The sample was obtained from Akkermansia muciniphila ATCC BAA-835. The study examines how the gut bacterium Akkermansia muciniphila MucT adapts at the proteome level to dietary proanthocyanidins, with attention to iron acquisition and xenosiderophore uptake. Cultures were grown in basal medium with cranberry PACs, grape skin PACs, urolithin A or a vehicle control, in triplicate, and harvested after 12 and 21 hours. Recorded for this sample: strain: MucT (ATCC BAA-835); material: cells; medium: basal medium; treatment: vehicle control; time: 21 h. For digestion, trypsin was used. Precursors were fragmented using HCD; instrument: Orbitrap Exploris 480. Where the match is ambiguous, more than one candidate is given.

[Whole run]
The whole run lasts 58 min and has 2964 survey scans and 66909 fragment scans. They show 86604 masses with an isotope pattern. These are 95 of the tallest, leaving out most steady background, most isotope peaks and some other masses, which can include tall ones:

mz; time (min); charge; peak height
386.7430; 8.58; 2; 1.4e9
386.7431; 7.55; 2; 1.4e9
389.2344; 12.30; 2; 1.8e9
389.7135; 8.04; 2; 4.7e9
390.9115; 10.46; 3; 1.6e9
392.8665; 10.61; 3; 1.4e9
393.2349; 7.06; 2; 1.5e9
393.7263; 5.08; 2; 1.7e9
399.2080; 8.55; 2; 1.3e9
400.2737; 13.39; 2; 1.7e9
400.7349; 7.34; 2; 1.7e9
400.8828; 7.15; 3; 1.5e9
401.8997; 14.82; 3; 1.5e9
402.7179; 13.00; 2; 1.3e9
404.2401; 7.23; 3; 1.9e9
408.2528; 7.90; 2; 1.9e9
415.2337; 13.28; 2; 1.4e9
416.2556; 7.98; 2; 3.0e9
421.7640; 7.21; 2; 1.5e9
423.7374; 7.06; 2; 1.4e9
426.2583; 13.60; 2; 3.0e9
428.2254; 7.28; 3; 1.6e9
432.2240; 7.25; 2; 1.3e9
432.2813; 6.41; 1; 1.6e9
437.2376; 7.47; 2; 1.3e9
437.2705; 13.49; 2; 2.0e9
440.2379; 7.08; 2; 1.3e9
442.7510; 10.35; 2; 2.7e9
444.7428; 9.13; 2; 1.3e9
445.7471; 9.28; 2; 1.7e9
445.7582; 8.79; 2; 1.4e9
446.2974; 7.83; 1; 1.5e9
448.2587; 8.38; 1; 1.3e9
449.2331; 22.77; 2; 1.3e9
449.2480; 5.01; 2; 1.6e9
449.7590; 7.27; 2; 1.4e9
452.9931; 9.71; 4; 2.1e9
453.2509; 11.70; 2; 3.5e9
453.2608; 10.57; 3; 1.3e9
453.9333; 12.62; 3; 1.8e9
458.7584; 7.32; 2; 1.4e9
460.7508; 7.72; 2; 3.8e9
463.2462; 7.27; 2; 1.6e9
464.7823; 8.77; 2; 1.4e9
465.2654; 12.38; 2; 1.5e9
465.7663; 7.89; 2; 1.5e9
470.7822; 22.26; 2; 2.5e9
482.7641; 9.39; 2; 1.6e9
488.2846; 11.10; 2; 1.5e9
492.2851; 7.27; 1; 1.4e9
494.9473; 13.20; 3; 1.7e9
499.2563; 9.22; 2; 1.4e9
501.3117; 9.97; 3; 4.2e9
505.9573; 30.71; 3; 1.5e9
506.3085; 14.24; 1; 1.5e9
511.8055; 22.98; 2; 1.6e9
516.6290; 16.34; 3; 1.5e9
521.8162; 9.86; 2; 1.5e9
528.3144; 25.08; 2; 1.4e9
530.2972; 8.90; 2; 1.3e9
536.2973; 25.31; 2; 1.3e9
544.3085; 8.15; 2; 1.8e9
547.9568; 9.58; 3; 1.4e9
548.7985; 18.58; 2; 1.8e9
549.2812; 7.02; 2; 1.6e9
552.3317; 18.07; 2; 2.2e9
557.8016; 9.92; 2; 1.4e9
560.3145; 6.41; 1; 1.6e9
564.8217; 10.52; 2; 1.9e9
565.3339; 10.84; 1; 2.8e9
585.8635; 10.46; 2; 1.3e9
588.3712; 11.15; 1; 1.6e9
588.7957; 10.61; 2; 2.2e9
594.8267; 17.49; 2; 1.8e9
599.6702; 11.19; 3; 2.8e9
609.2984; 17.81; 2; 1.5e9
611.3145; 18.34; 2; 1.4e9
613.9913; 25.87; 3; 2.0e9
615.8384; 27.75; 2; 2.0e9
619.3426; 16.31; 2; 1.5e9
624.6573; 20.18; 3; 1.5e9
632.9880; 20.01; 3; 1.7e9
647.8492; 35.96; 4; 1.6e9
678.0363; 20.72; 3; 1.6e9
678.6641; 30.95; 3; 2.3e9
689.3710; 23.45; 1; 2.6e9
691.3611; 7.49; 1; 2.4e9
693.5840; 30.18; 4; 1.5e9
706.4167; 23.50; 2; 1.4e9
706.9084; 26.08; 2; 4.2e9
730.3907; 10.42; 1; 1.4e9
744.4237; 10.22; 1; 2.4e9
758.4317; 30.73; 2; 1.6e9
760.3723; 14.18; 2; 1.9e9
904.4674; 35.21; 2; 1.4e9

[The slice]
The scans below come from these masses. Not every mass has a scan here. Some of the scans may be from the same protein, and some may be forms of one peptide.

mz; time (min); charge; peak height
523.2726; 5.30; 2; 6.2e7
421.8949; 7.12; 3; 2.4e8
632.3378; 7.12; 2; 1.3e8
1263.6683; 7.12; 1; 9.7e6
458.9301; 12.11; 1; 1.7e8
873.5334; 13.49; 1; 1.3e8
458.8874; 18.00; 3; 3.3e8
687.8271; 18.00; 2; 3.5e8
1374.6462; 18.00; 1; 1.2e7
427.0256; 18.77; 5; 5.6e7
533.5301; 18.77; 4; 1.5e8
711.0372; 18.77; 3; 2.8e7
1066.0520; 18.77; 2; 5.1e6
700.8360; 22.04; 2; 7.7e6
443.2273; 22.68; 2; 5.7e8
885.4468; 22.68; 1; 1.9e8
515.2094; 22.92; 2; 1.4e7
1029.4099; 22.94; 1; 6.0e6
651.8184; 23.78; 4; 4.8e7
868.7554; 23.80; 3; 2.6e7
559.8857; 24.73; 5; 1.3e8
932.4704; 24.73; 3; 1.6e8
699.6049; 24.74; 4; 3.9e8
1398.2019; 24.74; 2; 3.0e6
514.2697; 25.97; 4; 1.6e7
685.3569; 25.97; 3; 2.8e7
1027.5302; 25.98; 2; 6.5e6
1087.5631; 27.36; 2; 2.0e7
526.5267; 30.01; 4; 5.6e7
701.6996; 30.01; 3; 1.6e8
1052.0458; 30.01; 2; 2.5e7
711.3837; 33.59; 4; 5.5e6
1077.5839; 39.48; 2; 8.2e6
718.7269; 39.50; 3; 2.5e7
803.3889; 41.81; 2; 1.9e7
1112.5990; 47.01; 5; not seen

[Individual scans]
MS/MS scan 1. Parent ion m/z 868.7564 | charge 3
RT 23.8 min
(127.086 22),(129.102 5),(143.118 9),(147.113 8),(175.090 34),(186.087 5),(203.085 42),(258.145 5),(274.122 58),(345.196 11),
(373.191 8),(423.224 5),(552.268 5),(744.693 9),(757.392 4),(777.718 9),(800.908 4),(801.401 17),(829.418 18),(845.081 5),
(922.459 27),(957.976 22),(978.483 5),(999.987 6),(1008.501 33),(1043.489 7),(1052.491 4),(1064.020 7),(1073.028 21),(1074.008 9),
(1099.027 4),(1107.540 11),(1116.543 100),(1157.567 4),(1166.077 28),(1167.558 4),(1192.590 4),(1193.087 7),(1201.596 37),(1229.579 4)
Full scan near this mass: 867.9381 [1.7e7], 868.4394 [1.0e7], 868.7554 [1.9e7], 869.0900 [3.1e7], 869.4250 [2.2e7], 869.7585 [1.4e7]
Fragment ions: y1+ = 147.113; y3+ = 423.224; y4+ = 552.268; y8+ = 978.483; y12++ = 757.392; y13++ = 800.908; y14++ = 829.418; y15++ = 922.459; y16++ = 957.976; y17++ = 1008.501; y18++ = 1073.028; y19++ = 1116.543; y20++ = 1166.077; y20+++ = 777.718; y21++ = 1201.596; y21+++ = 801.401; y22+++ = 845.081; b2+ = 203.085; b3+ = 274.122; b4+ = 373.191; b22++ = 1229.579; y1-H2O+ = 129.102; y2-H2O+ = 258.145; y17-NH3++ = 999.987; y18-H2O++ = 1064.020; y19-H2O++ = 1107.540; y20-NH3++ = 1157.567; y21-H2O++ = 1192.590; y21-NH3++ = 1193.087; a2+ = 175.090; a4+ = 345.196
Assignment: AMAVSETAWGSHKNRPSLEEFEK
P(correct): 99%
From: beta-N-acetylhexosaminidase (Amuc_1032, B2UQX3)

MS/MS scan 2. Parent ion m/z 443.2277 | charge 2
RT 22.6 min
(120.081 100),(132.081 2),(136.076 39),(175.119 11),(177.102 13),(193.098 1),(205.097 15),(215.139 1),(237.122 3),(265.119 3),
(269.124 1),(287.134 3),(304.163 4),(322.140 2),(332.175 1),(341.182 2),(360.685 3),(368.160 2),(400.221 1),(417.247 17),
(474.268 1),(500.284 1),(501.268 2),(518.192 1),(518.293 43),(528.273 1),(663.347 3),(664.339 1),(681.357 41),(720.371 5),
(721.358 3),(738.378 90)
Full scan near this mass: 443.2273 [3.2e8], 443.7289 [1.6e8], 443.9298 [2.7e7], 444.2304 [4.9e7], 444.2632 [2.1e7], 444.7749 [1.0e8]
Fragment ions: y1+ = 175.119; y2+ = 304.163; y3+ = 417.247; y4+ = 518.293; y5+ = 681.357; y5++ = 341.182; y6+ = 738.378; b2+ = 205.097; b3+ = 368.160; y2-NH3+ = 287.134; y3-NH3+ = 400.221; y4-H2O+ = 500.284; y4-NH3+ = 501.268; y5-H2O+ = 663.347; y5-H2O++ = 332.175; y6-H2O+ = 720.371; y6-NH3+ = 721.358; y6-H2O++ = 360.685; a2+ = 177.102; TL internal = 215.139; YT-CO internal = 237.122; YT internal = 265.119; GYT internal = 322.140; imm(F) = 120.081; imm(Y) = 136.076
Assignment: FGYTLER
P(correct): 99%
From: beta-N-acetylhexosaminidase (Amuc_1032, B2UQX3)

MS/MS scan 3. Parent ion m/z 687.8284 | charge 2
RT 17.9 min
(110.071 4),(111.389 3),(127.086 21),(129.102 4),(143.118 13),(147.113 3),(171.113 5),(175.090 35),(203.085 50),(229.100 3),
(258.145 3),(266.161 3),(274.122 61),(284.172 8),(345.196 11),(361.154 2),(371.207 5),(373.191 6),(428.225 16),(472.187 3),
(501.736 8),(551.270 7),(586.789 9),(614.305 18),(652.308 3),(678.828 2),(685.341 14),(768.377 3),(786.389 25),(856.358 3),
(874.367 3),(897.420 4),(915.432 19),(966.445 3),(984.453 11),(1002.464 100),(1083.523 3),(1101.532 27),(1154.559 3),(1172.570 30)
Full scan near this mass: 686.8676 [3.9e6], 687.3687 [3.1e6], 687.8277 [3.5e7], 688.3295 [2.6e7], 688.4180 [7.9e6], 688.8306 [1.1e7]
Compared with scan 1, this peptide measures about 1229.61 Da lighter. Shared peaks include that scan's b2+, b3+, b4+ and y1+. Moved by the same mass, divided by the ion's charge: scan 1's y19++ to 501.736 (y9++ here), y20++ to 551.270 (y10++ here), y21++ to 586.789 (y11++ here).
Fragment ions: y1+ = 147.113; y2+ = 284.172; y3+ = 371.207; y4+ = 428.225; y5+ = 614.305; y6+ = 685.341; y7+ = 786.389; y8+ = 915.432; y9+ = 1002.464; y9++ = 501.736; y10+ = 1101.532; y10++ = 551.270; y11+ = 1172.570; y11++ = 586.789; y12++ = 652.308; b2+ = 203.085; b3+ = 274.122; b4+ = 373.191; y1-H2O+ = 129.102; y2-H2O+ = 266.161; y7-H2O+ = 768.377; y8-H2O+ = 897.420; y9-H2O+ = 984.453; y10-H2O+ = 1083.523; y11-H2O+ = 1154.559; a2+ = 175.090; a4+ = 345.196; precursor-H2O++ = 678.828; AV-CO internal = 143.118; AV internal = 171.113; AVS internal = 258.145; imm(H) = 110.071
Assignment: AMAVSETAWGSHK
P(correct): 99%
From: beta-N-acetylhexosaminidase (Amuc_1032, B2UQX3)

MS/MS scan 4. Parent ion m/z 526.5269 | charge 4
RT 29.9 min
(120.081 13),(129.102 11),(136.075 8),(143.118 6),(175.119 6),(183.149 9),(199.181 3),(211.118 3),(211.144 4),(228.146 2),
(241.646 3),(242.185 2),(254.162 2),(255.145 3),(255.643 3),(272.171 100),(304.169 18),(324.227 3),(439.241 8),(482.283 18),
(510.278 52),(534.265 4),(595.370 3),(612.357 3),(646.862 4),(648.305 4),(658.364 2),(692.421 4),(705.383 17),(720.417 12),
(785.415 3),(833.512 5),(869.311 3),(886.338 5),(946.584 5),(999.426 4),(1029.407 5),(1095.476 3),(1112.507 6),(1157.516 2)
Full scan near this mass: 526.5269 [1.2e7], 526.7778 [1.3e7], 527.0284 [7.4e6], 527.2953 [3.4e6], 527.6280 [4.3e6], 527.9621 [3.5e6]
Fragment ions: y1+ = 175.119; y2+ = 272.171; y4+ = 534.265; y5+ = 648.305; y8+ = 1029.407; b2+ = 228.146; b5+ = 439.241; b6+ = 510.278; b6++ = 255.643; b7++ = 304.169; b8+ = 720.417; b10+ = 946.584; b13++ = 646.862; b15++ = 785.415; y2-H2O+ = 254.162; y2-NH3+ = 255.145; b2-NH3+ = 211.118; a6+ = 482.283; a8+ = 692.421; PI-CO internal = 183.149; PI internal = 211.144; LK internal = 242.185; PIL internal = 324.227; imm(F) = 120.081; imm(Y) = 136.075
Assignment: ARPGGAPILLKDCYNFDPR
P(correct): 99%
From: beta-N-acetylhexosaminidase (Amuc_1032, B2UQX3)

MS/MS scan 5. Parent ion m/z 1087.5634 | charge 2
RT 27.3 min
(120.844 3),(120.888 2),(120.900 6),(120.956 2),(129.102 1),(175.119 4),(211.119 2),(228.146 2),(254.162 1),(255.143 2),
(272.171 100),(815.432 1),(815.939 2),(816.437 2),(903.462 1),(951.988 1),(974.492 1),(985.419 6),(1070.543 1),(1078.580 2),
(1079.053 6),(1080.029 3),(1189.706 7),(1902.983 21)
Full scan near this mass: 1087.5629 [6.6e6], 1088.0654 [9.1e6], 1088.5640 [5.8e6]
Fragment ions: y1+ = 175.119; y2+ = 272.171; y7+ = 985.419; b2+ = 228.146; b12+ = 1189.706; b17++ = 951.988; y2-H2O+ = 254.162; y2-NH3+ = 255.143; b2-NH3+ = 211.119; precursor-NH3++ = 1079.053
Assignment: ARPGGAPILLKDC(pam)YNFDPR
P(correct): 35%
Lower-ranked matches: other, 65%
From: beta-N-acetylhexosaminidase (Amuc_1032, B2UQX3), if the peptide is right

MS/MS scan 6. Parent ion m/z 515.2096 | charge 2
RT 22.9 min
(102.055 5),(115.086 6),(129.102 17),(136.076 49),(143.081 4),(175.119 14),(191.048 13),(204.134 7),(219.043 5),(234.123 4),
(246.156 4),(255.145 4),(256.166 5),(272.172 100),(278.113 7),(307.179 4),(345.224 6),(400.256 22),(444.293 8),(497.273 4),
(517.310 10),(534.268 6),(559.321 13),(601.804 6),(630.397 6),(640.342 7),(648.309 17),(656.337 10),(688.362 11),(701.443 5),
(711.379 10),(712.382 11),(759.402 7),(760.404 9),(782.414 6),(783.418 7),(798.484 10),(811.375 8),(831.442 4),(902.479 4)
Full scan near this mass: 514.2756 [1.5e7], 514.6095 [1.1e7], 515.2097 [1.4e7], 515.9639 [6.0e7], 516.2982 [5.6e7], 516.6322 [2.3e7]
Relative to scan 4, this peptide measures about 1073.67 Da lighter. Shared peaks include that scan's y1+, y2+, y4+ and y5+.
Fragment ions: y1+ = 175.119; y2+ = 272.172; y4+ = 534.268; y5+ = 648.309; y6+ = 811.375; b2+ = 219.043; y2-NH3+ = 255.145; a2+ = 191.048; YN internal = 278.113; imm(Y) = 136.076
Assignment: DCYNFDPR
P(correct): 99%
From: beta-N-acetylhexosaminidase (Amuc_1032, B2UQX3)

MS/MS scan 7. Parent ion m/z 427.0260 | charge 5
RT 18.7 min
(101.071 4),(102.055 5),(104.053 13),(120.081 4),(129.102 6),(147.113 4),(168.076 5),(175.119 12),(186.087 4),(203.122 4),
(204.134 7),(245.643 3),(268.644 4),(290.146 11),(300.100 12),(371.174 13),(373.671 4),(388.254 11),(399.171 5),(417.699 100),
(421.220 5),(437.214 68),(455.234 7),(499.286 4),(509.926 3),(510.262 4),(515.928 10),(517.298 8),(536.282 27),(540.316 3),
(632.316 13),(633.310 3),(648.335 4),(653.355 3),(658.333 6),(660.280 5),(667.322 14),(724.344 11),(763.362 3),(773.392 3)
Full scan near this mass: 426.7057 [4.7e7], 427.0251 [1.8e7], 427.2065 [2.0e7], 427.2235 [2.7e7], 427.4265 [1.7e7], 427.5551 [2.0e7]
Fragment ions: y1+ = 147.113; y6+ = 773.392; y10++ = 653.355; b4+ = 455.234; y1-H2O+ = 129.102; imm(E) = 102.055; imm(M) = 104.053; imm(F) = 120.081
Assignment: NRPSLEEFEKKMETHKK
P(correct): 90%
From: beta-N-acetylhexosaminidase (Amuc_1032, B2UQX3)
Probable co-eluting peptide: QGMVFDR [z=2] - y1+ = 175.119; b2+ = 186.087; y2+ = 290.146; y3+ = 437.214; y4+ = 536.282; y5+ = 667.322; y6+ = 724.344

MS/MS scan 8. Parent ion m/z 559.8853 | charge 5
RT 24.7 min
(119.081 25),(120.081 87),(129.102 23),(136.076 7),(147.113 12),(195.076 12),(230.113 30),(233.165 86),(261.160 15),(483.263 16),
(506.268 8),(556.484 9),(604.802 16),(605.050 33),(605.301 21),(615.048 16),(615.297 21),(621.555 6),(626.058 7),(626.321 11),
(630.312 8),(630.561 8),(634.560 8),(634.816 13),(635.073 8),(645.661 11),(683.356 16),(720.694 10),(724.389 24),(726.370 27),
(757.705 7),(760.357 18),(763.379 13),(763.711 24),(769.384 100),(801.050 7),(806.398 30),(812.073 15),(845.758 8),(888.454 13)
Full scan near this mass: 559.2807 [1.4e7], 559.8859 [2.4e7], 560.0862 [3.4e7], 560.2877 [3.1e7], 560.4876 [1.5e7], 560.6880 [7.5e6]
Fragment ions: y1+ = 147.113; y7+ = 760.357; y8+ = 888.454; y16+++ = 645.661; y17+++ = 683.356; y18+++ = 726.370; y19+++ = 769.384; y20+++ = 812.073; y21+++ = 845.758; b2+ = 261.160; y1-H2O+ = 129.102; a2+ = 233.165; precursor-NH3^5 = 556.484; TQ internal = 230.113; imm(F) = 120.081; imm(Y) = 136.076
Assignment: FITQEEIERINENYKKGQQNADK
P(correct): 90%
From: beta-N-acetylhexosaminidase (Amuc_1032, B2UQX3)

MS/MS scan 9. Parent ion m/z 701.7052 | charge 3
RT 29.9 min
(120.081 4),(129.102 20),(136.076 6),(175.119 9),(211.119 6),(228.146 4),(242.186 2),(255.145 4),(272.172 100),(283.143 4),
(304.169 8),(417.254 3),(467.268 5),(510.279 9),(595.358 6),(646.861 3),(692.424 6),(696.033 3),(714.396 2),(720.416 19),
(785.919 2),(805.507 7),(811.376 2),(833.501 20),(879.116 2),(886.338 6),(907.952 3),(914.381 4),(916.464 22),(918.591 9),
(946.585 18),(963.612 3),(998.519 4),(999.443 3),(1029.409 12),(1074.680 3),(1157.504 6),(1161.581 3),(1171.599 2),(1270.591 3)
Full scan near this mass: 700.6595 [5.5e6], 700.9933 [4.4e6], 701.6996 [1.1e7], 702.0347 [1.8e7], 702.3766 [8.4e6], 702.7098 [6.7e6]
Same neutral mass as scan 4, at another charge and at about the same time. The peaks in common include that scan's b6+, b7++, b8+, b10+, b13++, y1+, y2+ and y8+.
Fragment ions: y1+ = 175.119; y2+ = 272.172; y6+ = 811.376; y7+ = 914.381; y8+ = 1029.409; y9+ = 1157.504; y10+ = 1270.591; b2+ = 228.146; b6+ = 510.279; b7++ = 304.169; b8+ = 720.416; b9+ = 833.501; b9++ = 417.254; b10+ = 946.585; b11+ = 1074.680; b12++ = 595.358; b13++ = 646.861; b17++ = 916.464; y2-NH3+ = 255.145; b2-NH3+ = 211.119; b17-NH3++ = 907.952; a8+ = 692.424; a9+ = 805.507; a10+ = 918.591; LK internal = 242.186; imm(F) = 120.081; imm(Y) = 136.076
Assignment: ARPGGAPILLKDCYNFDPR
P(correct): 90%
From: beta-N-acetylhexosaminidase (Amuc_1032, B2UQX3)

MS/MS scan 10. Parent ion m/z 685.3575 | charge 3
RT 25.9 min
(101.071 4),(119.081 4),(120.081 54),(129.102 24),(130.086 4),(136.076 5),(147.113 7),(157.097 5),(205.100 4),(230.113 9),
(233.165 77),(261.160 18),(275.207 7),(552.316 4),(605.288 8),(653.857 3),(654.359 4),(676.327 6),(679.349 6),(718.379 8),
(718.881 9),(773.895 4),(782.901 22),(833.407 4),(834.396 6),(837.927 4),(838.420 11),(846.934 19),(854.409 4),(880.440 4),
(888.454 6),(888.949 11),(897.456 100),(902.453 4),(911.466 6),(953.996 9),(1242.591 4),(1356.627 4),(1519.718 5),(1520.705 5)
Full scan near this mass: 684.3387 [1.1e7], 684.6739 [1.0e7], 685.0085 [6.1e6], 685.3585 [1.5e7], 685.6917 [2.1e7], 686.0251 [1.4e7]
Fragment ions: y1+ = 147.113; y2+ = 275.207; y4+ = 552.316; y10++ = 653.857; y11++ = 718.379; y12++ = 782.901; y13++ = 846.934; y14++ = 897.456; y15++ = 953.996; b2+ = 261.160; y1-H2O+ = 129.102; y1-NH3+ = 130.086; y12-H2O++ = 773.895; y13-H2O++ = 837.927; y13-NH3++ = 838.420; y14-H2O++ = 888.454; y14-NH3++ = 888.949; a2+ = 233.165; precursor-H2O+++ = 679.349; TQ internal = 230.113; imm(Q) = 101.071; imm(F) = 120.081; imm(Y) = 136.076; y10++ isotope = 654.359; y11++ isotope = 718.881
Assignment: FITQEEIERINENYKK
P(correct): 99%
From: beta-N-acetylhexosaminidase (Amuc_1032, B2UQX3)

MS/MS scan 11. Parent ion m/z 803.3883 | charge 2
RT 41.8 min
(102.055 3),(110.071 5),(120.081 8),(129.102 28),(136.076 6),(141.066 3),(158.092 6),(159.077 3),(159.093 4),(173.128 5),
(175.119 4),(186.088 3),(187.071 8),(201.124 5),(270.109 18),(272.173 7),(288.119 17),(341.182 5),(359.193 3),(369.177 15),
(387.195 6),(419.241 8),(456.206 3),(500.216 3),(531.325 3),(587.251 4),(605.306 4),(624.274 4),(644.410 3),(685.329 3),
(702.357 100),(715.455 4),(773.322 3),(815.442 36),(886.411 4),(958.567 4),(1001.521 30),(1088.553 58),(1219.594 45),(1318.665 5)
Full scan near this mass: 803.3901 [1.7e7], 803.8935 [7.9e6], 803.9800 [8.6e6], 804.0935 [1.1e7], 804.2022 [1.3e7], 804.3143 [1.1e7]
Fragment ions: y1+ = 175.119; y2+ = 272.173; y3+ = 419.241; y5+ = 605.306; y6+ = 702.357; y7+ = 815.442; y8+ = 1001.521; y9+ = 1088.553; y10+ = 1219.594; y11+ = 1318.665; b2+ = 187.071; b3+ = 288.119; y1-NH3+ = 158.092; y6-NH3+ = 685.329; b3-H2O+ = 270.109; b4-H2O+ = 369.177; b5-H2O+ = 500.216; b6-H2O+ = 587.251; b7-H2O+ = 773.322; b8-H2O+ = 886.411; a2+ = 159.077; TV-CO internal = 173.128; TV internal = 201.124; imm(E) = 102.055; imm(F) = 120.081; imm(W) = 159.093
Assignment: GETVMSWLPGEFPR
P(correct): 99%
From: beta-N-acetylhexosaminidase (Amuc_1032, B2UQX3)

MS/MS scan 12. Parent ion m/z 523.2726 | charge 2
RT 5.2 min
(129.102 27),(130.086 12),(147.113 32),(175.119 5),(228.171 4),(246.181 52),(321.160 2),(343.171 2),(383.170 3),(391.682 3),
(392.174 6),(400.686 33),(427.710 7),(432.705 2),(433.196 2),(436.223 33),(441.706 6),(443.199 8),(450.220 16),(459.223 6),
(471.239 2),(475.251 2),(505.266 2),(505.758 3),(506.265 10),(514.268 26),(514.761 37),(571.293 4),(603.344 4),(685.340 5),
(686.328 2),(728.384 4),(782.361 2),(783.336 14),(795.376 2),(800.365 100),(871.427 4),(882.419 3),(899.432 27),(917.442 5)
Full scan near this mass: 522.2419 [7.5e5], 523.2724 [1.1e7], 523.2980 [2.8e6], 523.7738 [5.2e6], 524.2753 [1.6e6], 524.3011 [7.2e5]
Fragment ions: y1+ = 147.113; y2+ = 246.181; y4+ = 475.251; y5+ = 603.344; b4+ = 443.199; b5+ = 571.293; b6+ = 685.340; b6++ = 343.171; b7+ = 800.365; b7++ = 400.686; b8+ = 899.432; b8++ = 450.220; y1-H2O+ = 129.102; y1-NH3+ = 130.086; y2-H2O+ = 228.171; b7-H2O+ = 782.361; b7-NH3+ = 783.336; b7-H2O++ = 391.682; b7-NH3++ = 392.174; b8-NH3++ = 441.706; precursor-H2O++ = 514.268; precursor-NH3++ = 514.761
Assignment: NGRDKNDVK
P(correct): 99%
From: beta-N-acetylhexosaminidase (Amuc_1032, B2UQX3)

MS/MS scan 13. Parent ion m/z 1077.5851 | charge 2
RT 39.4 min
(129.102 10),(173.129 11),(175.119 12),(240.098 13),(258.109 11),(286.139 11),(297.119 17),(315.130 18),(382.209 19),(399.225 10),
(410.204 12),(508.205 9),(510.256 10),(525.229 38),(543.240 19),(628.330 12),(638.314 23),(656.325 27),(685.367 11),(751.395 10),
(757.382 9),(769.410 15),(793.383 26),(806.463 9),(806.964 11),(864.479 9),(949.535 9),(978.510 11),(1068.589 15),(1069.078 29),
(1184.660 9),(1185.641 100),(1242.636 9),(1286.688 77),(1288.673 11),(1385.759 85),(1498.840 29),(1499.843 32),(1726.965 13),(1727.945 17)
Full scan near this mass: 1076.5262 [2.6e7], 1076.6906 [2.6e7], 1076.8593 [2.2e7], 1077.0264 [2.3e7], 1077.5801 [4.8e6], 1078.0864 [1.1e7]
Fragment ions: y1+ = 175.119; y5+ = 685.367; y9+ = 1185.641; y10+ = 1286.688; y11+ = 1385.759; y12+ = 1498.840; y13++ = 806.463; y14+ = 1726.965; b2+ = 258.109; b3+ = 315.130; b5+ = 543.240; b6+ = 656.325; b7+ = 769.410; b2-H2O+ = 240.098; b3-H2O+ = 297.119; b4-H2O+ = 410.204; b5-H2O+ = 525.229; b6-H2O+ = 638.314; b7-H2O+ = 751.395; a6+ = 628.330; precursor-NH3++ = 1069.078; GID internal = 286.139; GIDL internal = 399.225; y13++ isotope = 806.964; y12+ isotope = 1499.843
Assignment: EQGIDLIVTPQFKYYLAR
P(correct): 99%
From: beta-N-acetylhexosaminidase (Amuc_1032, B2UQX3)

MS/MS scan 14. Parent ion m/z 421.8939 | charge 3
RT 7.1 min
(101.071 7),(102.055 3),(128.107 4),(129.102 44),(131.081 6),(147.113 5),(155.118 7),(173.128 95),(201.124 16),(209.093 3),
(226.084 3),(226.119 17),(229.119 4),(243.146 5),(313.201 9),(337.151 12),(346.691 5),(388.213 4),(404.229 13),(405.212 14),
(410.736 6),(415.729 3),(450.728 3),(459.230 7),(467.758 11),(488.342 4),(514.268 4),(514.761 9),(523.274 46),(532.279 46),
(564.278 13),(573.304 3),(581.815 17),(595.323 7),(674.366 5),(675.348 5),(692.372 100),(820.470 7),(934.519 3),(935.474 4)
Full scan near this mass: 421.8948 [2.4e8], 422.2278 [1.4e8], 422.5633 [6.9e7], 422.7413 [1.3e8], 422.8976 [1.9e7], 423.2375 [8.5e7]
Fragment ions: y1+ = 147.113; y4+ = 595.323; y5+ = 692.372; y5++ = 346.691; y6+ = 820.470; y6++ = 410.736; y7+ = 934.519; y7++ = 467.758; y8++ = 532.279; y9++ = 581.815; y9+++ = 388.213; b2+ = 201.124; y1-H2O+ = 129.102; y5-H2O+ = 674.366; y5-NH3+ = 675.348; y8-H2O++ = 523.274; y9-NH3++ = 573.304; a2+ = 173.128; VE internal = 229.119; NK internal = 243.146; imm(E) = 102.055
Assignment: TVENKPYREK
P(correct): 99%
From: beta-N-acetylhexosaminidase (Amuc_1032, B2UQX3)

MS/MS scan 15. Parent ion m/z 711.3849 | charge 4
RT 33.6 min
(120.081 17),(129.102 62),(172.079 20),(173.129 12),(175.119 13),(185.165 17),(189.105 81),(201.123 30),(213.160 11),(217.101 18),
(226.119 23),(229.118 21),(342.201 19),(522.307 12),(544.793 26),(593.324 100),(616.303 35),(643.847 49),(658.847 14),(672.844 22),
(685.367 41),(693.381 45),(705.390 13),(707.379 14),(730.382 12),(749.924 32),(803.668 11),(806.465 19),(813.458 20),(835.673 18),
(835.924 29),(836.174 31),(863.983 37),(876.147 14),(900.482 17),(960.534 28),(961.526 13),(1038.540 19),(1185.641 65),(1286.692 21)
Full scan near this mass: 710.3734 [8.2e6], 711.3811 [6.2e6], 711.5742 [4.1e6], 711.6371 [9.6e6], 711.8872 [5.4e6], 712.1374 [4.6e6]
Against scan 13, the neutral mass is about 688.35 Da heavier. Recurring here: that scan's y1+, y5+, y9+, y10+ and y13++.
Fragment ions: y1+ = 175.119; y4+ = 522.307; y5+ = 685.367; y6+ = 813.458; y7+ = 960.534; y8++ = 544.793; y9+ = 1185.641; y9++ = 593.324; y10+ = 1286.692; y10++ = 643.847; y11++ = 693.381; y12++ = 749.924; y13++ = 806.465; y14++ = 863.983; y22+++ = 876.147; b2+ = 217.101; b11++ = 616.303; b12++ = 672.844; a2+ = 189.105; VT-CO internal = 173.129; IV-CO internal = 185.165; VT internal = 201.123; IV internal = 213.160; PQ internal = 226.119; ID internal = 229.118; IDL internal = 342.201; imm(F) = 120.081
Assignment: CIDKTKEQGIDLIVTPQFKYYLAR
P(correct): 99%
From: beta-N-acetylhexosaminidase (Amuc_1032, B2UQX3)

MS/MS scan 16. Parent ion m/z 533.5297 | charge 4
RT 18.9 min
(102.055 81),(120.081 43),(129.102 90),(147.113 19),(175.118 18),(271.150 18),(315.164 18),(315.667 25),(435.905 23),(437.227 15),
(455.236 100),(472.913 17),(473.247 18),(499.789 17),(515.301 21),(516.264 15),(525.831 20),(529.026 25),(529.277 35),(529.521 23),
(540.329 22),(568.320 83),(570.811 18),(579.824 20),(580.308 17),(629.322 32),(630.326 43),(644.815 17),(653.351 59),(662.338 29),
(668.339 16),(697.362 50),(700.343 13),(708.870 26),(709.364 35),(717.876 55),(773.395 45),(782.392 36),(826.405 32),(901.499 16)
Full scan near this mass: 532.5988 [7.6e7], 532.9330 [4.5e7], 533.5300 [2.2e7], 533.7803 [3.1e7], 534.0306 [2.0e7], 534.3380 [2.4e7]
The same neutral mass as scan 7, at another charge and at about the same time. Shared peaks include that scan's b4+, y1+, y6+ and y10++.
Fragment ions: y1+ = 147.113; y6+ = 773.395; y7+ = 901.499; y8++ = 515.301; y9++ = 579.824; y10++ = 653.351; y10+++ = 435.905; y11++ = 717.876; y12++ = 782.392; b2+ = 271.150; b4+ = 455.236; b5+ = 568.320; b6+ = 697.362; b7+ = 826.405; b16+++ = 662.338; y1-H2O+ = 129.102; y9-H2O++ = 570.811; y11-H2O++ = 708.870; y11-NH3++ = 709.364; b4-H2O+ = 437.227; precursor-H2O++++ = 529.026; precursor-NH3++++ = 529.277; imm(E) = 102.055; imm(F) = 120.081
Assignment: NRPSLEEFEKKMETHKK
P(correct): 99%
From: beta-N-acetylhexosaminidase (Amuc_1032, B2UQX3)

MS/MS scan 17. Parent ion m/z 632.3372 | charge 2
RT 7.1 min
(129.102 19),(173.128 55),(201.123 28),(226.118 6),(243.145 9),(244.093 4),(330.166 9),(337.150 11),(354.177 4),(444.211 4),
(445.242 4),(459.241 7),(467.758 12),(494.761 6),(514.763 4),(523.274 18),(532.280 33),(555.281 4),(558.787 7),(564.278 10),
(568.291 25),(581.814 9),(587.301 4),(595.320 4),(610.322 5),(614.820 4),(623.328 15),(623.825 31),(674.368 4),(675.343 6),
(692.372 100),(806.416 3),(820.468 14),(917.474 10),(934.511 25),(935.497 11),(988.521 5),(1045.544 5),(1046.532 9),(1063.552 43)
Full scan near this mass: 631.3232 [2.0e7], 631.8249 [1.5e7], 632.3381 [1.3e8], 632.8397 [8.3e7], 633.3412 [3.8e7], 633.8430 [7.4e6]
Same neutral mass as scan 14, at another charge and at about the same time. Recurring here: scan 14's b2+, y4+, y5+, y6+, y7+, y7++, y8++ and y9++.
Fragment ions: y4+ = 595.320; y5+ = 692.372; y6+ = 820.468; y7+ = 934.511; y7++ = 467.758; y8+ = 1063.552; y8++ = 532.280; y9++ = 581.814; b2+ = 201.123; b3+ = 330.166; b4+ = 444.211; b8+ = 988.521; b8++ = 494.761; y1-H2O+ = 129.102; y5-H2O+ = 674.368; y5-NH3+ = 675.343; y7-NH3++ = 459.241; y8-H2O+ = 1045.544; y8-NH3+ = 1046.532; y8-H2O++ = 523.274; b5-NH3+ = 555.281; a2+ = 173.128; precursor-H2O++ = 623.328; precursor-NH3++ = 623.825; NK internal = 243.145; EN internal = 244.093
Assignment: TVENKPYREK
P(correct): 99%
From: beta-N-acetylhexosaminidase (Amuc_1032, B2UQX3)

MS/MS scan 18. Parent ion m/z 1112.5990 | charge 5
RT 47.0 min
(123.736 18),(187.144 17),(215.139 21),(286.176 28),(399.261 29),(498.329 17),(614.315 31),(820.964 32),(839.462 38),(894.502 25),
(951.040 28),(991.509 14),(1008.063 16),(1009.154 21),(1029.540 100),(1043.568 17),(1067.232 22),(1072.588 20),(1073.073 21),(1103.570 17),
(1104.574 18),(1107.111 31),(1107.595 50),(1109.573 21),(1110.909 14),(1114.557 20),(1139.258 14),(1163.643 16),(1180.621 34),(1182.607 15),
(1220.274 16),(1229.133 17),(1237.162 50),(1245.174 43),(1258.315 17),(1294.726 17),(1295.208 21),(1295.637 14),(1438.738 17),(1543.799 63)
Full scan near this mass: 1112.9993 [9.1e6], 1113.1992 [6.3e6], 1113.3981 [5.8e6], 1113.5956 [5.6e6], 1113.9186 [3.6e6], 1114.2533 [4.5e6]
Fragment ions: none made
Assignment: no confident match

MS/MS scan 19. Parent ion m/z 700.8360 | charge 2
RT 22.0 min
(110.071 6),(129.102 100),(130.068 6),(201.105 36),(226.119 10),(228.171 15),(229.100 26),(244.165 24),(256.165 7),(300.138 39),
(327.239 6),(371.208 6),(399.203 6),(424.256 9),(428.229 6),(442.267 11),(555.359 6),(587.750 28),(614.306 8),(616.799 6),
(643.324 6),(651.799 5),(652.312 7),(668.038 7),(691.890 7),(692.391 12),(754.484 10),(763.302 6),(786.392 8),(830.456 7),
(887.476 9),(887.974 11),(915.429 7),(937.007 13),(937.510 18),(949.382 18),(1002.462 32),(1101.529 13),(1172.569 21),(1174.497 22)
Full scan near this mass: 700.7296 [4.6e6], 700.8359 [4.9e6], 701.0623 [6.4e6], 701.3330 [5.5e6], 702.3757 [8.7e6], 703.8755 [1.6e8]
Relative to scan 3, this peptide measures about 26.02 Da heavier. The peaks in common include that scan's y4+, y5+, y7+, y8+, y9+, y10+, y11+ and y12++. Moved by the same mass: that scan's b2+ to 229.100, b3+ to 300.138, b4+ to 399.203.
Fragment ions: y3+ = 371.208; y4+ = 428.229; y5+ = 614.306; y7+ = 786.392; y8+ = 915.429; y9+ = 1002.462; y10+ = 1101.529; y11+ = 1172.569; y12++ = 652.312; b2+ = 229.100; b3+ = 300.138; b4+ = 399.203; y1-H2O+ = 129.102; a2+ = 201.105; imm(H) = 110.071
Assignment: (+26)-AMAVSETAWGSHK
P(correct): 85%
Lower-ranked matches: other, 15%
From: beta-N-acetylhexosaminidase (Amuc_1032, B2UQX3)

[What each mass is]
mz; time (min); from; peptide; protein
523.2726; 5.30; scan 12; NGRDKNDVK; beta-N-acetylhexosaminidase (B2UQX3)
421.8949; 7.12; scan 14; TVENKPYREK; beta-N-acetylhexosaminidase (B2UQX3)
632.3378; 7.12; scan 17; TVENKPYREK; beta-N-acetylhexosaminidase (B2UQX3)
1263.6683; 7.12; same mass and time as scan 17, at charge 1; TVENKPYREK; beta-N-acetylhexosaminidase (B2UQX3)
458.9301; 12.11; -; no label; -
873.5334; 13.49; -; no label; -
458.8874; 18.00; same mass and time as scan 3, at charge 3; AMAVSETAWGSHK; beta-N-acetylhexosaminidase (B2UQX3)
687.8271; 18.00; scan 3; AMAVSETAWGSHK; beta-N-acetylhexosaminidase (B2UQX3)
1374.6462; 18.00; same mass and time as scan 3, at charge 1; AMAVSETAWGSHK; beta-N-acetylhexosaminidase (B2UQX3)
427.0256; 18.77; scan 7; NRPSLEEFEKKMETHKK; beta-N-acetylhexosaminidase (B2UQX3)
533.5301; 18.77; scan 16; NRPSLEEFEKKMETHKK; beta-N-acetylhexosaminidase (B2UQX3)
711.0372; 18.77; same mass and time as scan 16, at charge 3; NRPSLEEFEKKMETHKK; beta-N-acetylhexosaminidase (B2UQX3)
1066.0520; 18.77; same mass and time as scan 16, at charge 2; NRPSLEEFEKKMETHKK; beta-N-acetylhexosaminidase (B2UQX3)
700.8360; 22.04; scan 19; (+26)-AMAVSETAWGSHK; beta-N-acetylhexosaminidase (B2UQX3)
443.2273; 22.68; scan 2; FGYTLER; beta-N-acetylhexosaminidase (B2UQX3)
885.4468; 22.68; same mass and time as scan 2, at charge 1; FGYTLER; beta-N-acetylhexosaminidase (B2UQX3)
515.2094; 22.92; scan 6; DCYNFDPR; beta-N-acetylhexosaminidase (B2UQX3)
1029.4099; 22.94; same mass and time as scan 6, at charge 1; DCYNFDPR; beta-N-acetylhexosaminidase (B2UQX3)
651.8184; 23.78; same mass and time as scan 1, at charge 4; AMAVSETAWGSHKNRPSLEEFEK; beta-N-acetylhexosaminidase (B2UQX3)
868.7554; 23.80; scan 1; AMAVSETAWGSHKNRPSLEEFEK; beta-N-acetylhexosaminidase (B2UQX3)
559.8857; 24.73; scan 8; FITQEEIERINENYKKGQQNADK; beta-N-acetylhexosaminidase (B2UQX3)
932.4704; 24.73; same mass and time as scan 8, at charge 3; FITQEEIERINENYKKGQQNADK; beta-N-acetylhexosaminidase (B2UQX3)
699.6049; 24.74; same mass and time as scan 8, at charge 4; FITQEEIERINENYKKGQQNADK; beta-N-acetylhexosaminidase (B2UQX3)
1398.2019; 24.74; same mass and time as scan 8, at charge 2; FITQEEIERINENYKKGQQNADK; beta-N-acetylhexosaminidase (B2UQX3)
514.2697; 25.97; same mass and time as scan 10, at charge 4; FITQEEIERINENYKK; beta-N-acetylhexosaminidase (B2UQX3)
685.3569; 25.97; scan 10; FITQEEIERINENYKK; beta-N-acetylhexosaminidase (B2UQX3)
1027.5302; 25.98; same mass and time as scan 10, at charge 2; FITQEEIERINENYKK; beta-N-acetylhexosaminidase (B2UQX3)
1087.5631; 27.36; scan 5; ARPGGAPILLKDC(pam)YNFDPR (only a guess); beta-N-acetylhexosaminidase (B2UQX3), if the peptide is right
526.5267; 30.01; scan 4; ARPGGAPILLKDCYNFDPR; beta-N-acetylhexosaminidase (B2UQX3)
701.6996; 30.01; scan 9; ARPGGAPILLKDCYNFDPR; beta-N-acetylhexosaminidase (B2UQX3)
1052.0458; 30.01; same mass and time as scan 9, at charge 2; ARPGGAPILLKDCYNFDPR; beta-N-acetylhexosaminidase (B2UQX3)
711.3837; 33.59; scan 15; CIDKTKEQGIDLIVTPQFKYYLAR; beta-N-acetylhexosaminidase (B2UQX3)
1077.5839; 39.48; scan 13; EQGIDLIVTPQFKYYLAR; beta-N-acetylhexosaminidase (B2UQX3)
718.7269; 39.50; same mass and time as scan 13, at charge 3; EQGIDLIVTPQFKYYLAR; beta-N-acetylhexosaminidase (B2UQX3)
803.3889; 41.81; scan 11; GETVMSWLPGEFPR; beta-N-acetylhexosaminidase (B2UQX3)
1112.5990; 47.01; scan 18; no label; -

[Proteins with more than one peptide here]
- Scans 1, 2, 3, 4, 6, 7, 8, 9, 10, 11, 12, 13, 14, 15, 16, 17 and 19: 13 peptides of beta-N-acetylhexosaminidase (Amuc_1032, B2UQX3). These scans cover residues 340-377, 389-416, 444-473 and 479-518 of its 518 residues. Scan 5 may belong here too.